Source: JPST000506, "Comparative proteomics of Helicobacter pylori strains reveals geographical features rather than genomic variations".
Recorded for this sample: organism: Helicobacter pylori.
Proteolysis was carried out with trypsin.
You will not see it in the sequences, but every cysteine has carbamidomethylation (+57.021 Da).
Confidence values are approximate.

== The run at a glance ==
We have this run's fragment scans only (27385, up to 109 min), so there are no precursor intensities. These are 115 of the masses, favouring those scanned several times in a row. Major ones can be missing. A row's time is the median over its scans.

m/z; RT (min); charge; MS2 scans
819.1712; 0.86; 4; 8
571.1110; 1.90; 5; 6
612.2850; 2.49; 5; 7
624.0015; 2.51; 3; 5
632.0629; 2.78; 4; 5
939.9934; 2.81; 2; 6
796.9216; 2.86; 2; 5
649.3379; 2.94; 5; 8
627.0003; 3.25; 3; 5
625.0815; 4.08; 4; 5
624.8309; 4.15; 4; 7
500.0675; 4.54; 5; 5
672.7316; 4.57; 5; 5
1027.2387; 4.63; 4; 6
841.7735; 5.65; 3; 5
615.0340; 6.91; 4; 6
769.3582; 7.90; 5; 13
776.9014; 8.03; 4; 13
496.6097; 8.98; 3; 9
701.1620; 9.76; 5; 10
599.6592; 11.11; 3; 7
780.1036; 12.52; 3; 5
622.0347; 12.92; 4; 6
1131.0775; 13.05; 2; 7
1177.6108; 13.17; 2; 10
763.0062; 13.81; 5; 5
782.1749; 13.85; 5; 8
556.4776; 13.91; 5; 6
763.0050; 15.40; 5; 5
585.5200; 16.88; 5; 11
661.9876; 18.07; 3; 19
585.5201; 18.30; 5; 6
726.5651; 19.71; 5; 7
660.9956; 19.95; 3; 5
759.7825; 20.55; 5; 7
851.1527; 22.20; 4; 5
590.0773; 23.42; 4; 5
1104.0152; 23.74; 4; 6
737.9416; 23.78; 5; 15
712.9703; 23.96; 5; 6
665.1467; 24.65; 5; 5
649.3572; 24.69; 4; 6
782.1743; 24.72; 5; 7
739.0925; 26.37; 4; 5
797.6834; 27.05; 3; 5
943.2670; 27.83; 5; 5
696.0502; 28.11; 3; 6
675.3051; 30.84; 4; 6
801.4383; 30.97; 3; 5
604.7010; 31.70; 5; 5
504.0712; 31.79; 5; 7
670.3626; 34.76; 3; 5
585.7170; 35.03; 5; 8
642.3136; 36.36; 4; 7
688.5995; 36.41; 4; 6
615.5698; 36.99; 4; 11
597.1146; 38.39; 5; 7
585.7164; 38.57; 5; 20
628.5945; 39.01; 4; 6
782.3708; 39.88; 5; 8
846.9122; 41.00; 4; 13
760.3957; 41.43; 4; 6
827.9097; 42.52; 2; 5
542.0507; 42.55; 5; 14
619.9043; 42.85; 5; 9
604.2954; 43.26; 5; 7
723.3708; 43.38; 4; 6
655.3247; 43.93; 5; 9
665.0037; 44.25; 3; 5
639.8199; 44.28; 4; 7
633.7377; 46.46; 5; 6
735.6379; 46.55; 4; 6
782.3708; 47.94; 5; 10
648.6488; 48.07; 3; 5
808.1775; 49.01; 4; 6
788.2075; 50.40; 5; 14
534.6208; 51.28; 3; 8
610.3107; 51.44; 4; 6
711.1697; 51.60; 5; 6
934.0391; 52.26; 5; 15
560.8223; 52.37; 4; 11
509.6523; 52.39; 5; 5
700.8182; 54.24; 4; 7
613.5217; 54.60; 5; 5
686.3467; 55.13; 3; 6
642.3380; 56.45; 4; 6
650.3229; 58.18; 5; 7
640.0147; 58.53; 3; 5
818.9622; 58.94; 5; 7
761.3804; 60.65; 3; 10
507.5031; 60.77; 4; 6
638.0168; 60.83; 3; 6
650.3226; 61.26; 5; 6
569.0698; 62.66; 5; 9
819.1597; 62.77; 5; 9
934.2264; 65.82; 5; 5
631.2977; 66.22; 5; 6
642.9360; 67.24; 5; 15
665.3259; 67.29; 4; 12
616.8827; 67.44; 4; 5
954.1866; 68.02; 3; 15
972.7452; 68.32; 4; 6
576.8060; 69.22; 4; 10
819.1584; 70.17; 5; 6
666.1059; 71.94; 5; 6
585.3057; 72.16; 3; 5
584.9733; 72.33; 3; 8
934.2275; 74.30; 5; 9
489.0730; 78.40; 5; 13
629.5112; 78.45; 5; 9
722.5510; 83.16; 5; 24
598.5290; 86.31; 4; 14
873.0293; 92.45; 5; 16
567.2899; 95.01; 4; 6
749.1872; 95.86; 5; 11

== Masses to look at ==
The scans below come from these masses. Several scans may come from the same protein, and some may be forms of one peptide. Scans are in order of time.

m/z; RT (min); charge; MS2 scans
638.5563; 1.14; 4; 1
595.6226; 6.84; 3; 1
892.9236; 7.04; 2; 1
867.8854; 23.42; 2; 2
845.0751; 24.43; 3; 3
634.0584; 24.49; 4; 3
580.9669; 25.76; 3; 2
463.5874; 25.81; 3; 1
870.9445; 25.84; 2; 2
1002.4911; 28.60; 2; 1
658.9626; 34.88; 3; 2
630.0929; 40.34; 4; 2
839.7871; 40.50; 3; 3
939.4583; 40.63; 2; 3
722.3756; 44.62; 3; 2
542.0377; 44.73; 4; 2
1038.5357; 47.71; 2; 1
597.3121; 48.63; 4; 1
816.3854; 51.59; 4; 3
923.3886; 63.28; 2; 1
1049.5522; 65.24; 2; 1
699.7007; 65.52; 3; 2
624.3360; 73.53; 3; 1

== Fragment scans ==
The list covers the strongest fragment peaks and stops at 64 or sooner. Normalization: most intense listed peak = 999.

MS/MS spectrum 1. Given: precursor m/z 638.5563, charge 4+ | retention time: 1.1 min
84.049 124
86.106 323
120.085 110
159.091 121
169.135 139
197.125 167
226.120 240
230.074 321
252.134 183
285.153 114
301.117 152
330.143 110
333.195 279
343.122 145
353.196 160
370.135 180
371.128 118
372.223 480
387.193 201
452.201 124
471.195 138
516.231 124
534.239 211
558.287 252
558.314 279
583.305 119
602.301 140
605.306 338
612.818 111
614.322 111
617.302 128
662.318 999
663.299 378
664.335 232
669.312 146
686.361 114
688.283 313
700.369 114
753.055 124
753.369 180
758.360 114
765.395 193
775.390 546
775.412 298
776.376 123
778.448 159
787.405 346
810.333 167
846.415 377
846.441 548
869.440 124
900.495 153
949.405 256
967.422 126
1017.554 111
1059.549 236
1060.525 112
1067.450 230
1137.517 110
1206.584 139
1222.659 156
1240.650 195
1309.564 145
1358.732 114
Annotation: y3 +PQK at 372.22 | y4 +W at 558.31 | y5 +Q at 686.36 | y6 +T at 787.41 | y7 +L at 900.50 | b4 at 534.24 | b6 +FE at 810.33 | b8 +EQ at 1067.45 | b10 +IE at 1309.56 | b4-H2O at 516.23 | b5-H2O at 663.30 | Imm-W at 159.09
Possible sequences:
1. SLWM(+15.99)FEEQIELASALTQWPQK (90%)
Source protein: a variant or close relative of 4Fe-4S binding protein (porD, G5EAS0)

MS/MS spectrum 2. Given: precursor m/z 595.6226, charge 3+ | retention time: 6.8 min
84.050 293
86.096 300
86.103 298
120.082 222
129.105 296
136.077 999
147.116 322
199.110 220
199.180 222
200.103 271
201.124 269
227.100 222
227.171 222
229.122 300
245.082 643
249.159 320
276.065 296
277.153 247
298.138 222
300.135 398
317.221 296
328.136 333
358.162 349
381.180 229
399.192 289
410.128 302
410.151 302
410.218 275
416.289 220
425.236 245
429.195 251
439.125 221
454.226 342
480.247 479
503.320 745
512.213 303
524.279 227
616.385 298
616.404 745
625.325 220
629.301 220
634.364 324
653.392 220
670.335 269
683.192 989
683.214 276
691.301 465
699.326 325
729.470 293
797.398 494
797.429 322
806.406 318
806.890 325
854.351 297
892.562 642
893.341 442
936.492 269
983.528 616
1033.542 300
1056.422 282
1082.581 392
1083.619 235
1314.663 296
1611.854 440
Annotation: y3 +VAK at 317.22 | y4 +V at 416.29 | y5 +S at 503.32 | y6 +I at 616.40 | y8 +YL at 892.56 | b2 +CD at 276.07 | b3 +Y at 439.13 | b5 +DE at 683.19 | b7 +PL at 893.34 | y2-NH3 at 201.12 | Imm-L/I at 86.10 | Imm-Y at 136.08
Possible sequences:
1. CDYDEPLYLISVVAK (99%)
Source protein: MerR family transcriptional regulator (ECC12_01440, A0A0B2EBM6)
Probably co-isolated: EDIIAQVPEATMVSVYMDLKK, charge 4, m/z 595.80; its peaks: b3 at 358.16 | y5 at 634.36 | y6 at 797.43 | y8 at 983.53

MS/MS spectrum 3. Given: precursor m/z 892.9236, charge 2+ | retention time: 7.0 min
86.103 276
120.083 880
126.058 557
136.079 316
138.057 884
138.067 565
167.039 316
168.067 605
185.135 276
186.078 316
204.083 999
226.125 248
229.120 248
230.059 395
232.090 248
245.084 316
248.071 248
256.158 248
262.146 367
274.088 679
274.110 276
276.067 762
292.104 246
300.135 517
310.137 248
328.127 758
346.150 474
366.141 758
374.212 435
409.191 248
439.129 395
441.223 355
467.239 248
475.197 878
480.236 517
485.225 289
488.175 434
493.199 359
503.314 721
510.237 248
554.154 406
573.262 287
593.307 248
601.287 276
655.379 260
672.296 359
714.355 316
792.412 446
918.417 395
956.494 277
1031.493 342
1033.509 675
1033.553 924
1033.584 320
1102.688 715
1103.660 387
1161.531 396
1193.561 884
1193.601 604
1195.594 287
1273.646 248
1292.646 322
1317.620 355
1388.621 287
Same neutral mass as scan 2, in a different charge state and at about the same time. Shared peaks include scan 2's b2, b3 and y5.
Annotation: y5 at 503.31 | y10 at 1102.69 | b2 +CD at 276.07 | b3 +Y at 439.13 | b4 +D at 554.15 | a2 at 248.07
Possible sequences:
1. CDYDEPLYLISVVAK (90%)
Source protein: MerR family transcriptional regulator (ECC12_01440, A0A0B2EBM6)

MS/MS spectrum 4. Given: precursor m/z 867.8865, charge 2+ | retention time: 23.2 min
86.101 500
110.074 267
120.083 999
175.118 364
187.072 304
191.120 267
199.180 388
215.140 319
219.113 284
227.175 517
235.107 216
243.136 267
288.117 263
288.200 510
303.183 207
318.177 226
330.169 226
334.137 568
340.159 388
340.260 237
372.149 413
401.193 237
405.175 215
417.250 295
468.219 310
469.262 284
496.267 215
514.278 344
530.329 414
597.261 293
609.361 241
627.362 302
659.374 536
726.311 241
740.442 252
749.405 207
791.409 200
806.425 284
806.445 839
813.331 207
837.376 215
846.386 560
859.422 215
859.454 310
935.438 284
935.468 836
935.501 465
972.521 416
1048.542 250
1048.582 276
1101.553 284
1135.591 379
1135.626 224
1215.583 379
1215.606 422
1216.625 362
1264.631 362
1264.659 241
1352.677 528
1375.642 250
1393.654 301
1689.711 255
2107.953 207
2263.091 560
Annotation: nothing assigned
Possible sequences: no reliable match

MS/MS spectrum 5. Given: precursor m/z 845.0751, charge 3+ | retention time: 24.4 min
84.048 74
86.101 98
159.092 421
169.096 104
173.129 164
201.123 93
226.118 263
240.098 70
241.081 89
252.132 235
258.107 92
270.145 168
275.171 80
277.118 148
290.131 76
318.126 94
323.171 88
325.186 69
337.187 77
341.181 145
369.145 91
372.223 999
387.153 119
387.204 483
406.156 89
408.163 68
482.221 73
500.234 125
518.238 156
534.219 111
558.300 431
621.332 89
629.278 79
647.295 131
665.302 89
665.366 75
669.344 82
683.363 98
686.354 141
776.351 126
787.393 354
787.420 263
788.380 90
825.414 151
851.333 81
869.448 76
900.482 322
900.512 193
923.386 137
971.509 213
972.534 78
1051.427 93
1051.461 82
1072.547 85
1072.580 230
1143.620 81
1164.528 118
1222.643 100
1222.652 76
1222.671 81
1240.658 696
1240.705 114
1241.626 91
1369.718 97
Annotation: y2 +QK at 275.17 | y3 +P at 372.22 | y4 +W at 558.30 | y5 +Q at 686.35 | y6 +T at 787.42 | y7 +L at 900.48 | y9 +TA at 1072.58 | y10 +A at 1143.62 | y11 +P at 1240.66 | y12 +E at 1369.72 | b2 +SL at 201.12 | b3 +W at 387.20 | b4 +M at 518.24 | b5 +F at 665.30 | b7 +EE at 923.39 | b8 +Q at 1051.46 | b9 +I at 1164.53 | y5-NH3 at 669.34 | y11-H2O at 1222.65 | b4-H2O at 500.23 | b5-H2O at 647.30 | b6-H2O at 776.35 | a2 at 173.13 | internal PA at 169.10 | internal PQ at 226.12 | internal EQ-H2O at 240.10 | internal PAT-H2O at 252.13 | internal EQ at 258.11 | internal PAT at 270.15 | internal FE at 277.12 | internal WM-CO at 290.13 | internal WM at 318.13 | internal PATA at 341.18 | internal EEQ at 387.15 | internal FEEQ at 534.22 | Imm-W at 159.09
Possible sequences:
1. SLWMFEEQIEPATALTQWPQK (99%)
Source protein: 4Fe-4S binding protein (porD, G5EAS0)

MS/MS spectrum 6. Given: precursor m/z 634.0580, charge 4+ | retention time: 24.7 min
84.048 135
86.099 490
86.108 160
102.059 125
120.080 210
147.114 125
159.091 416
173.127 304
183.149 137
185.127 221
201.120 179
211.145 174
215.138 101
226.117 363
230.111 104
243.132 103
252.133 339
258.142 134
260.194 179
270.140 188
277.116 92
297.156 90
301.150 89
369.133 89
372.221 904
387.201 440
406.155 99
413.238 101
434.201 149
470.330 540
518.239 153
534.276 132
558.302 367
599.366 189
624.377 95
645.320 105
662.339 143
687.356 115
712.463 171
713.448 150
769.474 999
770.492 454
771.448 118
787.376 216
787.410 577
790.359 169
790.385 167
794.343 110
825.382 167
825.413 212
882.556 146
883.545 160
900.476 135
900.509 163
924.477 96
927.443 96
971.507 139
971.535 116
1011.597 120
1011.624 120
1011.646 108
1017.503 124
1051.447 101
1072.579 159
Same neutral mass as scan 5, in a different charge state and at about the same time. Shared peaks include that scan's b2, b3, b4, b8, y3, y4, y6 and y9.
Annotation: y1 +K at 147.11 | y3 +PQ at 372.22 | y4 +W at 558.30 | y6 +TQ at 787.41 | y7 +L at 900.51 | y8 +A at 971.54 | y9 +T at 1072.58 | b2 +SL at 201.12 | b3 +W at 387.20 | b4 +M at 518.24 | b6 +FE at 794.34 | b8 +EQ at 1051.45 | y2-NH3 at 258.14 | a2 at 173.13 | Imm-F at 120.08 | Imm-W at 159.09
Possible sequences:
1. SLWMFEEQIEPATALTQWPQK (99%)
Source protein: 4Fe-4S binding protein (porD, G5EAS0)

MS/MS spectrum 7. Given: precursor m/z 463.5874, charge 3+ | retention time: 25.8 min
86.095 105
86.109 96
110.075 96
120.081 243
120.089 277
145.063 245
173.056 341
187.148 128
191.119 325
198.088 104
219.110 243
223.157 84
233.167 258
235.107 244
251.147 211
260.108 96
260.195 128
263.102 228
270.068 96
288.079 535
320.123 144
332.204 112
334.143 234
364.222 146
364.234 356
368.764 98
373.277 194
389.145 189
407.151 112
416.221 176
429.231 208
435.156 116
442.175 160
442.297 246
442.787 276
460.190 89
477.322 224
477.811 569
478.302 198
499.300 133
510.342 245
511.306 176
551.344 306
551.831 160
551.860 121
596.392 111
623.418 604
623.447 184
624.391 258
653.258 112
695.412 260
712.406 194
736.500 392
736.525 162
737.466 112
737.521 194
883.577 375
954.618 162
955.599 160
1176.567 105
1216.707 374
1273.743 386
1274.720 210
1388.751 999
Annotation: y2 +IK at 260.20 | y3 +I at 373.28 | y3^2 at 187.15 | y4 +H at 510.34 | y5 +L at 623.42 | y6 +L at 736.50 | y6^2 at 368.76 | y7 +F at 883.58 | y7^2 at 442.30 | y8 +A at 954.62 | y8^2 at 477.81 | y9^2 +F at 551.34 | y10 +D at 1216.71 | y11 +G at 1273.74 | b2 +N(+0.98)G at 173.06 | b3 +D at 288.08 | b4 +F at 435.16 | b6 +AF at 653.26 | b3-H2O at 270.07 | a2 at 145.06 | precursor at 1388.75 | internal DF-CO at 235.11 | internal DF at 263.10 | internal GDF at 320.12 | internal DFA at 334.14 | internal LLH at 364.23 | internal LLHI at 477.32 | internal FLLH at 511.31 | Imm-L/I at 86.10 | Imm-F at 120.08
Possible sequences:
1. N(+0.98)GDFAFLLHIIK (98%)
Source protein: site-specific DNA-methyltransferase (adenine-specific) (HGK51_07420, A0ABD7CEG4)

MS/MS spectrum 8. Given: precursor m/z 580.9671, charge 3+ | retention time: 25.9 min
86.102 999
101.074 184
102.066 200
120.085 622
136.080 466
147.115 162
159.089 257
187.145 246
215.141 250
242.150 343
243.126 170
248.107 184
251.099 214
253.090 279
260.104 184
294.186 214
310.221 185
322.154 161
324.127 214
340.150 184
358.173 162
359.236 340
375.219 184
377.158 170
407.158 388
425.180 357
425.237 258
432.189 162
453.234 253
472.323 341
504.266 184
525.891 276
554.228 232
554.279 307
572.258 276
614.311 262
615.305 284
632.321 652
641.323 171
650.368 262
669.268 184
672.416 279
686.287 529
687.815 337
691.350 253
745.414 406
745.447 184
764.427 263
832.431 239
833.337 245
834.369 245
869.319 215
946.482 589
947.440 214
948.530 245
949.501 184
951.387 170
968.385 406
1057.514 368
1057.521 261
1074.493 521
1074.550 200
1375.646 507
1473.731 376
Annotation: y1 +K at 147.12 | y3 +LD at 375.22 | y4 +E at 504.27 | y5 +Q at 632.32 | y6 +L at 745.41 | y7 +S at 832.43 | y8 +N at 946.48 | y9 +Q at 1074.55 | b3 +(-17.03)-QDL at 340.15 | b4 +L at 453.23 | b5 +T at 554.28 | y5-H2O at 614.31 | y5-NH3 at 615.31 | y9-NH3 at 1057.51 | a4 at 425.24
Possible sequences:
1. (-17.03)-QDLLTLQNSLQELDK (99%)
Source protein: Nucleotidyl transferase AbiEii/AbiGii toxin family protein (AM496_00170, A0ABD4B7X6)

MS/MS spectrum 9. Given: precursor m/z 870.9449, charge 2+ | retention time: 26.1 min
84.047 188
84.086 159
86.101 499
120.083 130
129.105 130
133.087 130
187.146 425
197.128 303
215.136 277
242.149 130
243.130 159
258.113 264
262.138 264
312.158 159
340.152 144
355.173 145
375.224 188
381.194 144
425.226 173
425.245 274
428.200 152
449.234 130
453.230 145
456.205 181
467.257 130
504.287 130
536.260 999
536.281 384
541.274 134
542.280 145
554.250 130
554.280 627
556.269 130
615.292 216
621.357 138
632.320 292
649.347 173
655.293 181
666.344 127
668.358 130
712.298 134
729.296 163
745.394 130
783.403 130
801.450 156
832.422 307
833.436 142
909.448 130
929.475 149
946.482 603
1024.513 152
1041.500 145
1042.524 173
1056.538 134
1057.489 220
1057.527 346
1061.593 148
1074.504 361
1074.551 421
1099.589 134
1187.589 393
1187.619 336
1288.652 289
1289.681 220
The same neutral mass as scan 8, at another charge and at about the same time. Recurring here: that scan's b3, b4, b5, y3, y5, y7, y8 and y9.
Annotation: y2 +DK at 262.14 | y3 +L at 375.22 | y5 +QE at 632.32 | y6 +L at 745.39 | y7 +S at 832.42 | y8 +N at 946.48 | y9 +Q at 1074.55 | y10 +L at 1187.62 | y11 +T at 1288.65 | b3 +(-17.03)-QDL at 340.15 | b4 +L at 453.23 | b5 +T at 554.28 | b8 +LQN at 909.45 | y5-NH3 at 615.29 | y9-H2O at 1056.54 | y9-NH3 at 1057.53 | b5-H2O at 536.28 | b6-H2O at 649.35 | a3 at 312.16
Possible sequences:
1. (-17.03)-QDLLTLQNSLQELDK (99%)
Source protein: Nucleotidyl transferase AbiEii/AbiGii toxin family protein (AM496_00170, A0ABD4B7X6)

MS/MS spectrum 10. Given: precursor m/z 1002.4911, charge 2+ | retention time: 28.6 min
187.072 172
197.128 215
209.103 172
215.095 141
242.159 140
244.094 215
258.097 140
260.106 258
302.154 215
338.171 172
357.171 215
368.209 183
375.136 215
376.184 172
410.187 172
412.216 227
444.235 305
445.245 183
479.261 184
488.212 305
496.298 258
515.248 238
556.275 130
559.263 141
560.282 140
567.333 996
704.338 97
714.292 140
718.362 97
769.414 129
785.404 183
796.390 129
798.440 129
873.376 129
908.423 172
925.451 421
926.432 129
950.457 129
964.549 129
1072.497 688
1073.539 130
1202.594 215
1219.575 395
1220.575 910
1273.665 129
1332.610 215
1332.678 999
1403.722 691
Annotation: y4 at 496.30 | y5 +A at 567.33 | y7 +ND at 796.39 | y8 +E at 925.45 | y9 +F at 1072.50 | y10 +F at 1219.58 | y11 +I at 1332.68 | y12 +A at 1403.72 | b4 at 357.17 | b5 +M at 488.21 | b8 +LAI at 785.40 | y4-NH3 at 479.26 | y8-NH3 at 908.42 | internal DA at 187.07 | internal AH at 209.10 | internal EN at 244.09 | internal AGM at 260.11 | internal GML at 302.15
Possible sequences:
1. LDAGMLAIFFENDAHALR (99%)
Source protein: YhcH/YjgK/YiaL family protein (RGC63_04500, A0AAW9KQ81)

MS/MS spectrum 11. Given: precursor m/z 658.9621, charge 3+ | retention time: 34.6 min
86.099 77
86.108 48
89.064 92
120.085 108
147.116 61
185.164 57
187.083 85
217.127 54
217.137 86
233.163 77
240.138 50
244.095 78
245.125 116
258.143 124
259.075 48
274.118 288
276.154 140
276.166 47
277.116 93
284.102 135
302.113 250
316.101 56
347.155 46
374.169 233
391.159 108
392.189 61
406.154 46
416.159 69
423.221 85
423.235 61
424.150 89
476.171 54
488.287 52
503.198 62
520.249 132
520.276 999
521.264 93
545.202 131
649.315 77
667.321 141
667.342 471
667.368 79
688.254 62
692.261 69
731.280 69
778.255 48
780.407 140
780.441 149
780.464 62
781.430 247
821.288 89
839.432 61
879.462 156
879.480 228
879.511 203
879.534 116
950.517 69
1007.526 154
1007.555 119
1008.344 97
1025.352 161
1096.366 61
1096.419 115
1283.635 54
Annotation: y2 +EK at 276.15 | y3 +F at 423.22 | y4 +P at 520.28 | y5 +F at 667.34 | y6 +L at 780.44 | y7 +V at 879.51 | y8 +A at 950.52 | y9 +G at 1007.56 | y11 +EM(+15.99) at 1283.64 | b2 +DW at 302.11 | b3 +N at 416.16 | b4 +E at 545.20 | b5 +F at 692.26 | b8 +EM(+15.99)G at 1025.35 | b9 +A at 1096.42 | y2-H2O at 258.14 | b2-H2O at 284.10 | b8-NH3 at 1008.34 | a2 at 274.12 | internal NE at 244.10 | internal EF at 277.12 | internal PFE at 374.17 | internal NEF at 391.16 | internal FEM(+15.99) at 424.15
Possible sequences:
1. DWNEFEM(+15.99)GAVLFPFEK (99%)
Source protein: 4Fe-4S binding protein (porD, G5EAS0)

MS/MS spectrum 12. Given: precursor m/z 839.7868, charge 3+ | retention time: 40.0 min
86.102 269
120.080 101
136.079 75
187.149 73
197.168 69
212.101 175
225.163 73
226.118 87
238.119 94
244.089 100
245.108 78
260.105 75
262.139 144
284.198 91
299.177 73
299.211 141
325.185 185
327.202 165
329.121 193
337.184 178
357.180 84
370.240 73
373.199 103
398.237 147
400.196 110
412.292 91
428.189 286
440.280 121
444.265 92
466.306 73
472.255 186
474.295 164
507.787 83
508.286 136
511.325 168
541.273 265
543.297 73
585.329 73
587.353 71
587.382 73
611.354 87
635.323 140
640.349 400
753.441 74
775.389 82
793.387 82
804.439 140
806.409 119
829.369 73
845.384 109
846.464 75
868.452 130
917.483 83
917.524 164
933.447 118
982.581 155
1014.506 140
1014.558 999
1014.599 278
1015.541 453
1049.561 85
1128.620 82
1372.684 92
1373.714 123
Annotation: y2 +DK at 262.14 | y4 +VL at 474.30 | y5 +I at 587.38 | y7 +CV at 846.46 | y8 +A at 917.52 | y9 +P at 1014.56 | y9^2 at 507.79 | b4 at 327.20 | b5 +L at 440.28 | b6 +A at 511.33 | b10 at 982.58 | b11-NH3 at 1128.62 | b14-NH3 at 1373.71 | a5 at 412.29 | internal IGL at 284.20 | internal PNL at 325.19 | internal PNLF at 472.26 | internal PNLFY at 635.32 | internal PACVIV at 640.35 | Imm-F at 120.08
Possible sequences:
1. GVIGLAPNLFYGTSIPACVIVLDK (90%)
Source protein: site-specific DNA-methyltransferase (adenine-specific) (HGK51_07420, A0ABD7CEG4)

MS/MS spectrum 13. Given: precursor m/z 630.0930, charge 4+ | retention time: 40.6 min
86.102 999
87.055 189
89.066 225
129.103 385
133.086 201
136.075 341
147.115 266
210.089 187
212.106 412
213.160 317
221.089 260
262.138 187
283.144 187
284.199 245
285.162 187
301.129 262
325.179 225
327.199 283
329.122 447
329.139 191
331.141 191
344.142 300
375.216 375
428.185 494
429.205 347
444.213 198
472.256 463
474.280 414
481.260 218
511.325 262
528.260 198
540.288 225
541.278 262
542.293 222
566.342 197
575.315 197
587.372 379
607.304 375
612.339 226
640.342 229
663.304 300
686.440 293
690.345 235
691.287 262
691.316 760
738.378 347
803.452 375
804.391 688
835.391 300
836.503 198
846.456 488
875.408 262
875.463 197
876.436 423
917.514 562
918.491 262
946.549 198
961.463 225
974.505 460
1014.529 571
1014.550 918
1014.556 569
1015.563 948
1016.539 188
Same neutral mass as scan 12, in a different charge state. Recurring here: scan 12's b4, b6, y2, y5, y7, y8 and y9.
Annotation: y1 +K at 147.12 | y2 +D at 262.14 | y3 +L at 375.22 | y4 +V at 474.28 | y5 +I at 587.37 | y6 +V at 686.44 | y7 +C at 846.46 | y8 +A at 917.51 | y9 +P at 1014.56 | b4 at 327.20 | b6 +LA at 511.33 | a2 at 129.10 | Imm-N at 87.06 | Imm-Y at 136.08
Possible sequences:
1. GVIGLAPNLFYGTSIPACVIVLDK (90%)
Source protein: site-specific DNA-methyltransferase (adenine-specific) (HGK51_07420, A0ABD7CEG4)

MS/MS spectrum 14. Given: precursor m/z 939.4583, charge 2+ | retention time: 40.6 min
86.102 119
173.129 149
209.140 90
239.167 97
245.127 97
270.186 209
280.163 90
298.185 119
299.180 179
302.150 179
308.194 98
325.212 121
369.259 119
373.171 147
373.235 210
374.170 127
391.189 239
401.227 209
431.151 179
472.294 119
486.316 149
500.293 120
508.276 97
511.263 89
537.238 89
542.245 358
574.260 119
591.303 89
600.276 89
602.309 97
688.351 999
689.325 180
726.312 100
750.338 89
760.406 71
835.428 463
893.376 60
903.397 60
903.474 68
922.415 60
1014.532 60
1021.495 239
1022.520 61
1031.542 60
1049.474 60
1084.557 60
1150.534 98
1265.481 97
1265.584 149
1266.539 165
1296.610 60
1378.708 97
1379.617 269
Annotation: y3 +EDK at 391.19 | y5 +SI at 591.30 | y6 +P at 688.35 | y7 +F at 835.43 | y8 +W at 1021.50 | y8^2 at 511.26 | y9 +E at 1150.53 | y10 +D at 1265.58 | b3 +LGV at 270.19 | b4 +V at 369.26 | b5 +M at 500.29 | y3-H2O at 373.17
Possible sequences:
1. LGVVMLDEWFPSIEDK (99%)
Source protein: Uncharacterized protein (ATCC43526_ICEHptfs3_16, A0A060CQR7)

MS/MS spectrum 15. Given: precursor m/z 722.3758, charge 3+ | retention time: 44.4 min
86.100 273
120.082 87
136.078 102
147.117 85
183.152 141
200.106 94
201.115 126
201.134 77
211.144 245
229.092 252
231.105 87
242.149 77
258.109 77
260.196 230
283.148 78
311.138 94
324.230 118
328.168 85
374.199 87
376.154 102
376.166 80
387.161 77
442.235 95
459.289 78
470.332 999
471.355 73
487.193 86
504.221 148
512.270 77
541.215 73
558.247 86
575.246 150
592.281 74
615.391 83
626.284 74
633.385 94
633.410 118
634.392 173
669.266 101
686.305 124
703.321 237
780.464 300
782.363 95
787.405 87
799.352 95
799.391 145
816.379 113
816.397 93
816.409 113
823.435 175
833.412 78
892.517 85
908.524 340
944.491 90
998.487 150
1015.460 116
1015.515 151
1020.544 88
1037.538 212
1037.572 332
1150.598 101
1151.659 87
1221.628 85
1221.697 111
Annotation: y2 +IK at 260.20 | y4 +PI at 470.33 | y5 +Y at 633.39 | y6 +F at 780.46 | y7 +Q at 908.52 | y8 +E at 1037.57 | y10 +AL at 1221.70 | b2 +NN at 229.09 | b3 +F at 376.17 | b4 +Q at 504.22 | b5 +A at 575.25 | b6 +Q at 703.32 | b7 +I at 816.40 | b9 +QA at 1015.52 | y8-NH3 at 1020.54 | b4-NH3 at 487.19 | b9-NH3 at 998.49 | internal PI at 211.14 | internal QI at 242.15 | internal EQ at 258.11 | internal FY at 311.14 | internal PII at 324.23 | Imm-F at 120.08 | Imm-Y at 136.08
Possible sequences:
1. NNFQAQIQALEQFYPIIK (99%)
Source protein: Nucleotidyl transferase AbiEii/AbiGii toxin family protein (AM496_00170, A0ABD4B7X6)

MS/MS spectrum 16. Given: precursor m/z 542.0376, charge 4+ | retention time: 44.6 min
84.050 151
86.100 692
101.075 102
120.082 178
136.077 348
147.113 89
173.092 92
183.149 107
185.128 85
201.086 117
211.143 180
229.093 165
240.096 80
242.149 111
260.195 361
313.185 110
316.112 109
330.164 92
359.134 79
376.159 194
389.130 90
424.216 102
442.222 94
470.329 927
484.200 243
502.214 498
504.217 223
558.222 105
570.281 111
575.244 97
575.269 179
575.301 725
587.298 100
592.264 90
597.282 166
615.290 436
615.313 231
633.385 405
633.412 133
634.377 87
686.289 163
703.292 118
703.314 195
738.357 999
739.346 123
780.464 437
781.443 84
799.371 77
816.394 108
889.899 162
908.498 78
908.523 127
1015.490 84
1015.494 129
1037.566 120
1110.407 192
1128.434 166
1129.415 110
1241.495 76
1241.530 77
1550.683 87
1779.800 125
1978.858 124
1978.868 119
Same neutral mass as scan 15, at another charge and at about the same time. Shared peaks include that scan's b6, b7, b9, y2, y4, y6, y7 and y8.
Annotation: y1 +K at 147.11 | y2 +I at 260.20 | y4 +PI at 470.33 | y6 +FY at 780.46 | y7 +Q at 908.52 | y8 +E at 1037.57 | b2 +NN at 229.09 | b3 +F at 376.16 | b4 +Q at 504.22 | b6 +AQ at 703.31 | b7 +I at 816.39 | b9 +QA at 1015.49 | b3-NH3 at 359.13 | b5-NH3 at 558.22 | b6-NH3 at 686.29 | b7-NH3 at 799.37 | internal AQI at 313.19 | Imm-F at 120.08 | Imm-Y at 136.08
Possible sequences:
1. NNFQAQIQALEQFYPIIK (90%)
Source protein: Nucleotidyl transferase AbiEii/AbiGii toxin family protein (AM496_00170, A0ABD4B7X6)

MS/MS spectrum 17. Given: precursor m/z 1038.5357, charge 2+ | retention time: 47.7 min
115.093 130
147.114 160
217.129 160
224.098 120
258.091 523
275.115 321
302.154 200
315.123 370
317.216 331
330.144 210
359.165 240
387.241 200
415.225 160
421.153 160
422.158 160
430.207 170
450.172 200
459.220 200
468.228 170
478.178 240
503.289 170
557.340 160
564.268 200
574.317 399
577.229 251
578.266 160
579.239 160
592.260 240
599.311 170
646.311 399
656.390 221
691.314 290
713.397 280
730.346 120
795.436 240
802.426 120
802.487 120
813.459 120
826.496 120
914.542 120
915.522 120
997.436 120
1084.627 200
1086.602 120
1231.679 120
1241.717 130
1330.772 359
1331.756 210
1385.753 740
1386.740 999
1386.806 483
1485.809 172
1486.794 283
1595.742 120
Annotation: y1 +K at 147.11 | y3 +GI at 317.22 | y5 +AD at 503.29 | y6 +A at 574.32 | y8 +Q(+0.98)V at 802.43 | y9 +L at 915.52 | y14 at 1386.74 | y15 +V at 1485.81 | y4-NH3 at 415.23 | internal PCY at 421.15
Possible sequences:
1. LGPCYVGPFGLLQ(+0.98)VAADGIK (70%)
2. something unlisted (30%)
Source protein: NADH-quinone oxidoreductase subunit H (nuoH, O25857), if the peptide is right

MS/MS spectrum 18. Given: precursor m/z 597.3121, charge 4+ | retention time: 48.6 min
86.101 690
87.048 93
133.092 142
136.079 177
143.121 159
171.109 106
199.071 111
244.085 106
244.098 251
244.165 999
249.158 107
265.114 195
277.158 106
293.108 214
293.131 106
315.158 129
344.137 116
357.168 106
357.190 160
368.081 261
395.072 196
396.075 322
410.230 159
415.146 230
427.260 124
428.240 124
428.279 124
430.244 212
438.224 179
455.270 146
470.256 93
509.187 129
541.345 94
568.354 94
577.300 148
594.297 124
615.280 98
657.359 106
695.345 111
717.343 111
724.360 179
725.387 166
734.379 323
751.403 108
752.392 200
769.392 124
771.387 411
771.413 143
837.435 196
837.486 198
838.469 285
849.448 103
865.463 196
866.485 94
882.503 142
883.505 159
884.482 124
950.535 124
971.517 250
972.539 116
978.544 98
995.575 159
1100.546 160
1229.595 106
Annotation: y2 +PK at 244.17 | y4 +AI at 428.28 | y8 at 883.51 | b5 at 455.27 | b6 +L at 568.35 | b9 +SNI at 882.50 | b10 +I at 995.58 | y8-NH3 at 866.49 | b8-H2O at 751.40 | b8-NH3 at 752.39 | b9-NH3 at 865.46 | b10-NH3 at 978.54 | internal YEES at 509.19
Possible sequences:
1. GLGNILSNIIYEESLNNNAIPK (90%)
Source protein: a variant or close relative of Toxin (HGK51_02995, A0ABD7CCW3)

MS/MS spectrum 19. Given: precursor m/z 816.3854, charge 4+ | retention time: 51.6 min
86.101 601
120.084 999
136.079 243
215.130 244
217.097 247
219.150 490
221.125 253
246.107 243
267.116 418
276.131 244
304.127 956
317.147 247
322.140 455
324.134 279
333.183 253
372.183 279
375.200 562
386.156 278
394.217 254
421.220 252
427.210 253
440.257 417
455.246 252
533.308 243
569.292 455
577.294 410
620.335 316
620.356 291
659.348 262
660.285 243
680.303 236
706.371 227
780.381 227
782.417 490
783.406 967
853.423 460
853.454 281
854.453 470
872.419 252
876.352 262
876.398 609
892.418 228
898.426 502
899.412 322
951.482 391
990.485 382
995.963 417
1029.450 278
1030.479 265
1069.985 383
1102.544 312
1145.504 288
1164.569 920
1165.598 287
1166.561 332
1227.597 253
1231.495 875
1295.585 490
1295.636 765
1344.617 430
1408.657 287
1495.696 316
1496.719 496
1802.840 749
Annotation: y3 +SAR at 333.18 | y5 +LS at 533.31 | y6 +S at 620.34 | y7 +Y at 783.41 | y8 +D at 898.43 | y9 +M at 1029.45 | y12 +LSD at 1344.62 | b4-H2O^2 at 221.13 | b17-NH3^2 at 951.48
Possible sequences:
1. TQTKDEKILVCGMSDVLLSDMDYSLSSAR (40%)
2. TQTKDEKVLVCGMSDILLSDMDYSLSSAR (40%)
3. TQAKDEKILVCGM(+15.99)SDILLSDMDYSLSSAR (5%)
Another sequence also explains some of the peaks.

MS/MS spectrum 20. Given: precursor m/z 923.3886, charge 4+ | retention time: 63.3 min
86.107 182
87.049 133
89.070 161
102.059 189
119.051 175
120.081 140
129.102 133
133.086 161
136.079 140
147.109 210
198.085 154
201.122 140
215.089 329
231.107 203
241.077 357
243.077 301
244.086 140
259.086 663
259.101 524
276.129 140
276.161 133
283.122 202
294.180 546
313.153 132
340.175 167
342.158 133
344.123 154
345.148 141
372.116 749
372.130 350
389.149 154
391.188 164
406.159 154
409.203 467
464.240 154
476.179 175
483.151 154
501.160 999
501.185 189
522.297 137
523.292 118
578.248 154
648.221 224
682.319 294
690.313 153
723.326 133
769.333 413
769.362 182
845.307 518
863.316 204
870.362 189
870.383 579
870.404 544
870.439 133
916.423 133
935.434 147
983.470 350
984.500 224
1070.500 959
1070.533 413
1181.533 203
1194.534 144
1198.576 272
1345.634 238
Annotation: nothing assigned
Possible sequences: unidentified

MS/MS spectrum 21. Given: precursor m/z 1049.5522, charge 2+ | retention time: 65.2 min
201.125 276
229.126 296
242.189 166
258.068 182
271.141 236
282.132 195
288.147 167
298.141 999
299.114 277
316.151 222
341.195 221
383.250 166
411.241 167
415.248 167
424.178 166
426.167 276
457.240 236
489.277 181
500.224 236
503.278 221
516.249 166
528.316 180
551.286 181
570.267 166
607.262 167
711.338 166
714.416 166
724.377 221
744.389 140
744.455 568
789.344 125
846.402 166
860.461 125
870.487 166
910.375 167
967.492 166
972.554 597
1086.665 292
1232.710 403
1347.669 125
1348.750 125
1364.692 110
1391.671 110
Annotation: y4 at 503.28 | y6 +KI at 744.46 | y8 +ID at 972.55 | y10 +FL at 1232.71 | b3 +DLS at 316.15 | b3-H2O at 298.14 | b17-NH3^2 at 967.49 | a2 at 201.13
Possible sequences:
1. DLSLSAYDFLIDKIDQIK at M+1 (60%)
2. something unlisted (40%)
Source protein: Nucleotidyl transferase AbiEii/AbiGii toxin family protein (AM496_00170, A0ABD4B7X6), if the peptide is right

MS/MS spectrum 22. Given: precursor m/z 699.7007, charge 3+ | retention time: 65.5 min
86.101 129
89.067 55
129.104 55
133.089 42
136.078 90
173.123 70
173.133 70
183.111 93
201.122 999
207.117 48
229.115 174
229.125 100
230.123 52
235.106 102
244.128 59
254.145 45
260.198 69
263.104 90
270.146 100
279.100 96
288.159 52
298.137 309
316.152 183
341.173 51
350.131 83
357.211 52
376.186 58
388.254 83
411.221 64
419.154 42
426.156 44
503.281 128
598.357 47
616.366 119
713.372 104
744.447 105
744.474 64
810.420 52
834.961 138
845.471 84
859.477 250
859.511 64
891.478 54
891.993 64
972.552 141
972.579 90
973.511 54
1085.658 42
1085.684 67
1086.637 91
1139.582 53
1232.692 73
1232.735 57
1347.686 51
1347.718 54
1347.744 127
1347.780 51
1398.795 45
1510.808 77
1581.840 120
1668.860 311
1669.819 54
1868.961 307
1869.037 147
Annotation: y2 +IK at 260.20 | y3 +Q at 388.25 | y4 +D at 503.28 | y5 +I at 616.37 | y6 +K at 744.47 | y7 +D at 859.48 | y8 +I at 972.58 | y9 +L at 1085.66 | y10 +F at 1232.74 | y11 +D at 1347.74 | y12 +Y at 1510.81 | y13 +A at 1581.84 | y14 +S at 1668.86 | y14^2 at 834.96 | y15^2 +L at 891.48 | y16 +S at 1869.04 | b2 +DL at 229.12 | b3 +S at 316.15 | y1-H2O at 129.10 | y5-H2O at 598.36 | b3-H2O at 298.14 | b4-H2O at 411.22 | a2 at 201.12 | a3 at 288.16 | internal AY at 235.11 | internal DK at 244.13 | internal DF at 263.10 | internal YD at 279.10 | internal IDK at 357.21 | internal DFL at 376.19 | Imm-Y at 136.08
Possible sequences:
1. DLSLSAYDFLIDKIDQIK (99%)
Source protein: Nucleotidyl transferase AbiEii/AbiGii toxin family protein (AM496_00170, A0ABD4B7X6)

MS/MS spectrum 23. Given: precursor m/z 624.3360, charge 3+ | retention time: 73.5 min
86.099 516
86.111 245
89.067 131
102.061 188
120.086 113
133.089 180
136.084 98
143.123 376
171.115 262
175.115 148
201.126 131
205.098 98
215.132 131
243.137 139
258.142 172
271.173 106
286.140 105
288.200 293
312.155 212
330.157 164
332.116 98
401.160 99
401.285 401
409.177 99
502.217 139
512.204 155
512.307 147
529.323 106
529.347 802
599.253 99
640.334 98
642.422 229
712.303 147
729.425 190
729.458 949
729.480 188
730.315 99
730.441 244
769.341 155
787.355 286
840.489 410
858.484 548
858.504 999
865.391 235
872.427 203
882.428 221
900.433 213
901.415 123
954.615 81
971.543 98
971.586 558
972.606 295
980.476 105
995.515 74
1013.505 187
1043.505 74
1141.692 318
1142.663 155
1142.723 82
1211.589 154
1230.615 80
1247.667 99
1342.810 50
Annotation: y2 +LR at 288.20 | y3 +I at 401.29 | y4 +Q at 529.35 | y5 +L at 642.42 | y6 +S at 729.46 | y7 +E at 858.50 | y8 +L at 971.59 | y10 +GL at 1141.69 | b2 +GL at 171.12 | b3 +D at 286.14 | b4 +D at 401.16 | b7 +ESL at 730.32 | b8 +G at 787.36 | b9 +L at 900.43 | b10 +L at 1013.51 | y2-NH3 at 271.17 | y7-H2O at 840.49 | b5-H2O at 512.20 | b7-H2O at 712.30 | b8-H2O at 769.34 | b9-H2O at 882.43 | b10-H2O at 995.52 | b12-H2O at 1211.59 | a3 at 258.14 | a9 at 872.43 | Imm-L/I at 86.10
Possible sequences:
1. GLDDESLGLLESLQILR (99%)
Source protein: Uncharacterized protein (HK440_00520, A0AAE7DUH4)

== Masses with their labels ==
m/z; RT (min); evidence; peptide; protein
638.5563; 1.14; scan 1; SLWM(+15.99)FEEQIELASALTQWPQK; a variant or close relative of porD
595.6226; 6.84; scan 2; CDYDEPLYLISVVAK; MerR family transcriptional regulator (A0A0B2EBM6)
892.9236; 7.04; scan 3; CDYDEPLYLISVVAK; MerR family transcriptional regulator (A0A0B2EBM6)
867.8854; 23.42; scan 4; unknown; -
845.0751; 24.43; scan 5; SLWMFEEQIEPATALTQWPQK; porD
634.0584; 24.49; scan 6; SLWMFEEQIEPATALTQWPQK; porD
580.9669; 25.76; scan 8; (-17.03)-QDLLTLQNSLQELDK; Nucleotidyl transferase AbiEii/AbiGii toxin family protein (A0ABD4B7X6)
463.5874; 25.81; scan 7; N(+0.98)GDFAFLLHIIK; site-specific DNA-methyltransferase (adenine-specific) (A0ABD7CEG4)
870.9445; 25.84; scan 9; (-17.03)-QDLLTLQNSLQELDK; Nucleotidyl transferase AbiEii/AbiGii toxin family protein (A0ABD4B7X6)
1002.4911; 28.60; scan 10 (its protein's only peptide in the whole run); LDAGMLAIFFENDAHALR; YhcH/YjgK/YiaL family protein (A0AAW9KQ81) (rests on one peptide)
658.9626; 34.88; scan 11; DWNEFEM(+15.99)GAVLFPFEK; porD
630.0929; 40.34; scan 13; GVIGLAPNLFYGTSIPACVIVLDK; site-specific DNA-methyltransferase (adenine-specific) (A0ABD7CEG4)
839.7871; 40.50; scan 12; GVIGLAPNLFYGTSIPACVIVLDK; site-specific DNA-methyltransferase (adenine-specific) (A0ABD7CEG4)
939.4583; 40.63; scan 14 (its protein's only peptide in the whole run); LGVVMLDEWFPSIEDK; Uncharacterized protein (A0A060CQR7) (rests on one peptide)
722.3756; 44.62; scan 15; NNFQAQIQALEQFYPIIK; Nucleotidyl transferase AbiEii/AbiGii toxin family protein (A0ABD4B7X6)
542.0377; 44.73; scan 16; NNFQAQIQALEQFYPIIK; Nucleotidyl transferase AbiEii/AbiGii toxin family protein (A0ABD4B7X6)
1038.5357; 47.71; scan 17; LGPCYVGPFGLLQ(+0.98)VAADGIK (uncertain); nuoH, if the peptide is right
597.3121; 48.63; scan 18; GLGNILSNIIYEESLNNNAIPK; a variant or close relative of Toxin (A0ABD7CCW3)
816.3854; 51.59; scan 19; TQTKDEKILVCGMSDVLLSDMDYSLSSAR (only a guess); -
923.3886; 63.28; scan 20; unknown; -
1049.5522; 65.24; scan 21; DLSLSAYDFLIDKIDQIK at M+1 (uncertain); Nucleotidyl transferase AbiEii/AbiGii toxin family protein (A0ABD4B7X6), if the peptide is right
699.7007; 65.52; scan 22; DLSLSAYDFLIDKIDQIK; Nucleotidyl transferase AbiEii/AbiGii toxin family protein (A0ABD4B7X6)
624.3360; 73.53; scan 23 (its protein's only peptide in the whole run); GLDDESLGLLESLQILR; Uncharacterized protein (A0AAE7DUH4) (rests on one peptide)

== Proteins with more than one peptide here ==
- Scans 1, 5, 6 and 11: 3 peptides of 4Fe-4S binding protein (porD, G5EAS0) or of its close relatives.
- Scans 7, 12 and 13: 2 peptides of site-specific DNA-methyltransferase (adenine-specific) (HGK51_07420, A0ABD7CEG4). These scans cover residues 308-319 and 357-380 of its 820 residues.
- Scans 8, 9, 15, 16 and 22: 3 peptides of Nucleotidyl transferase AbiEii/AbiGii toxin family protein (AM496_00170, A0ABD4B7X6). These scans cover residues 18-35, 190-204 and 222-239 of its 267 residues. Scan 21 may belong here too.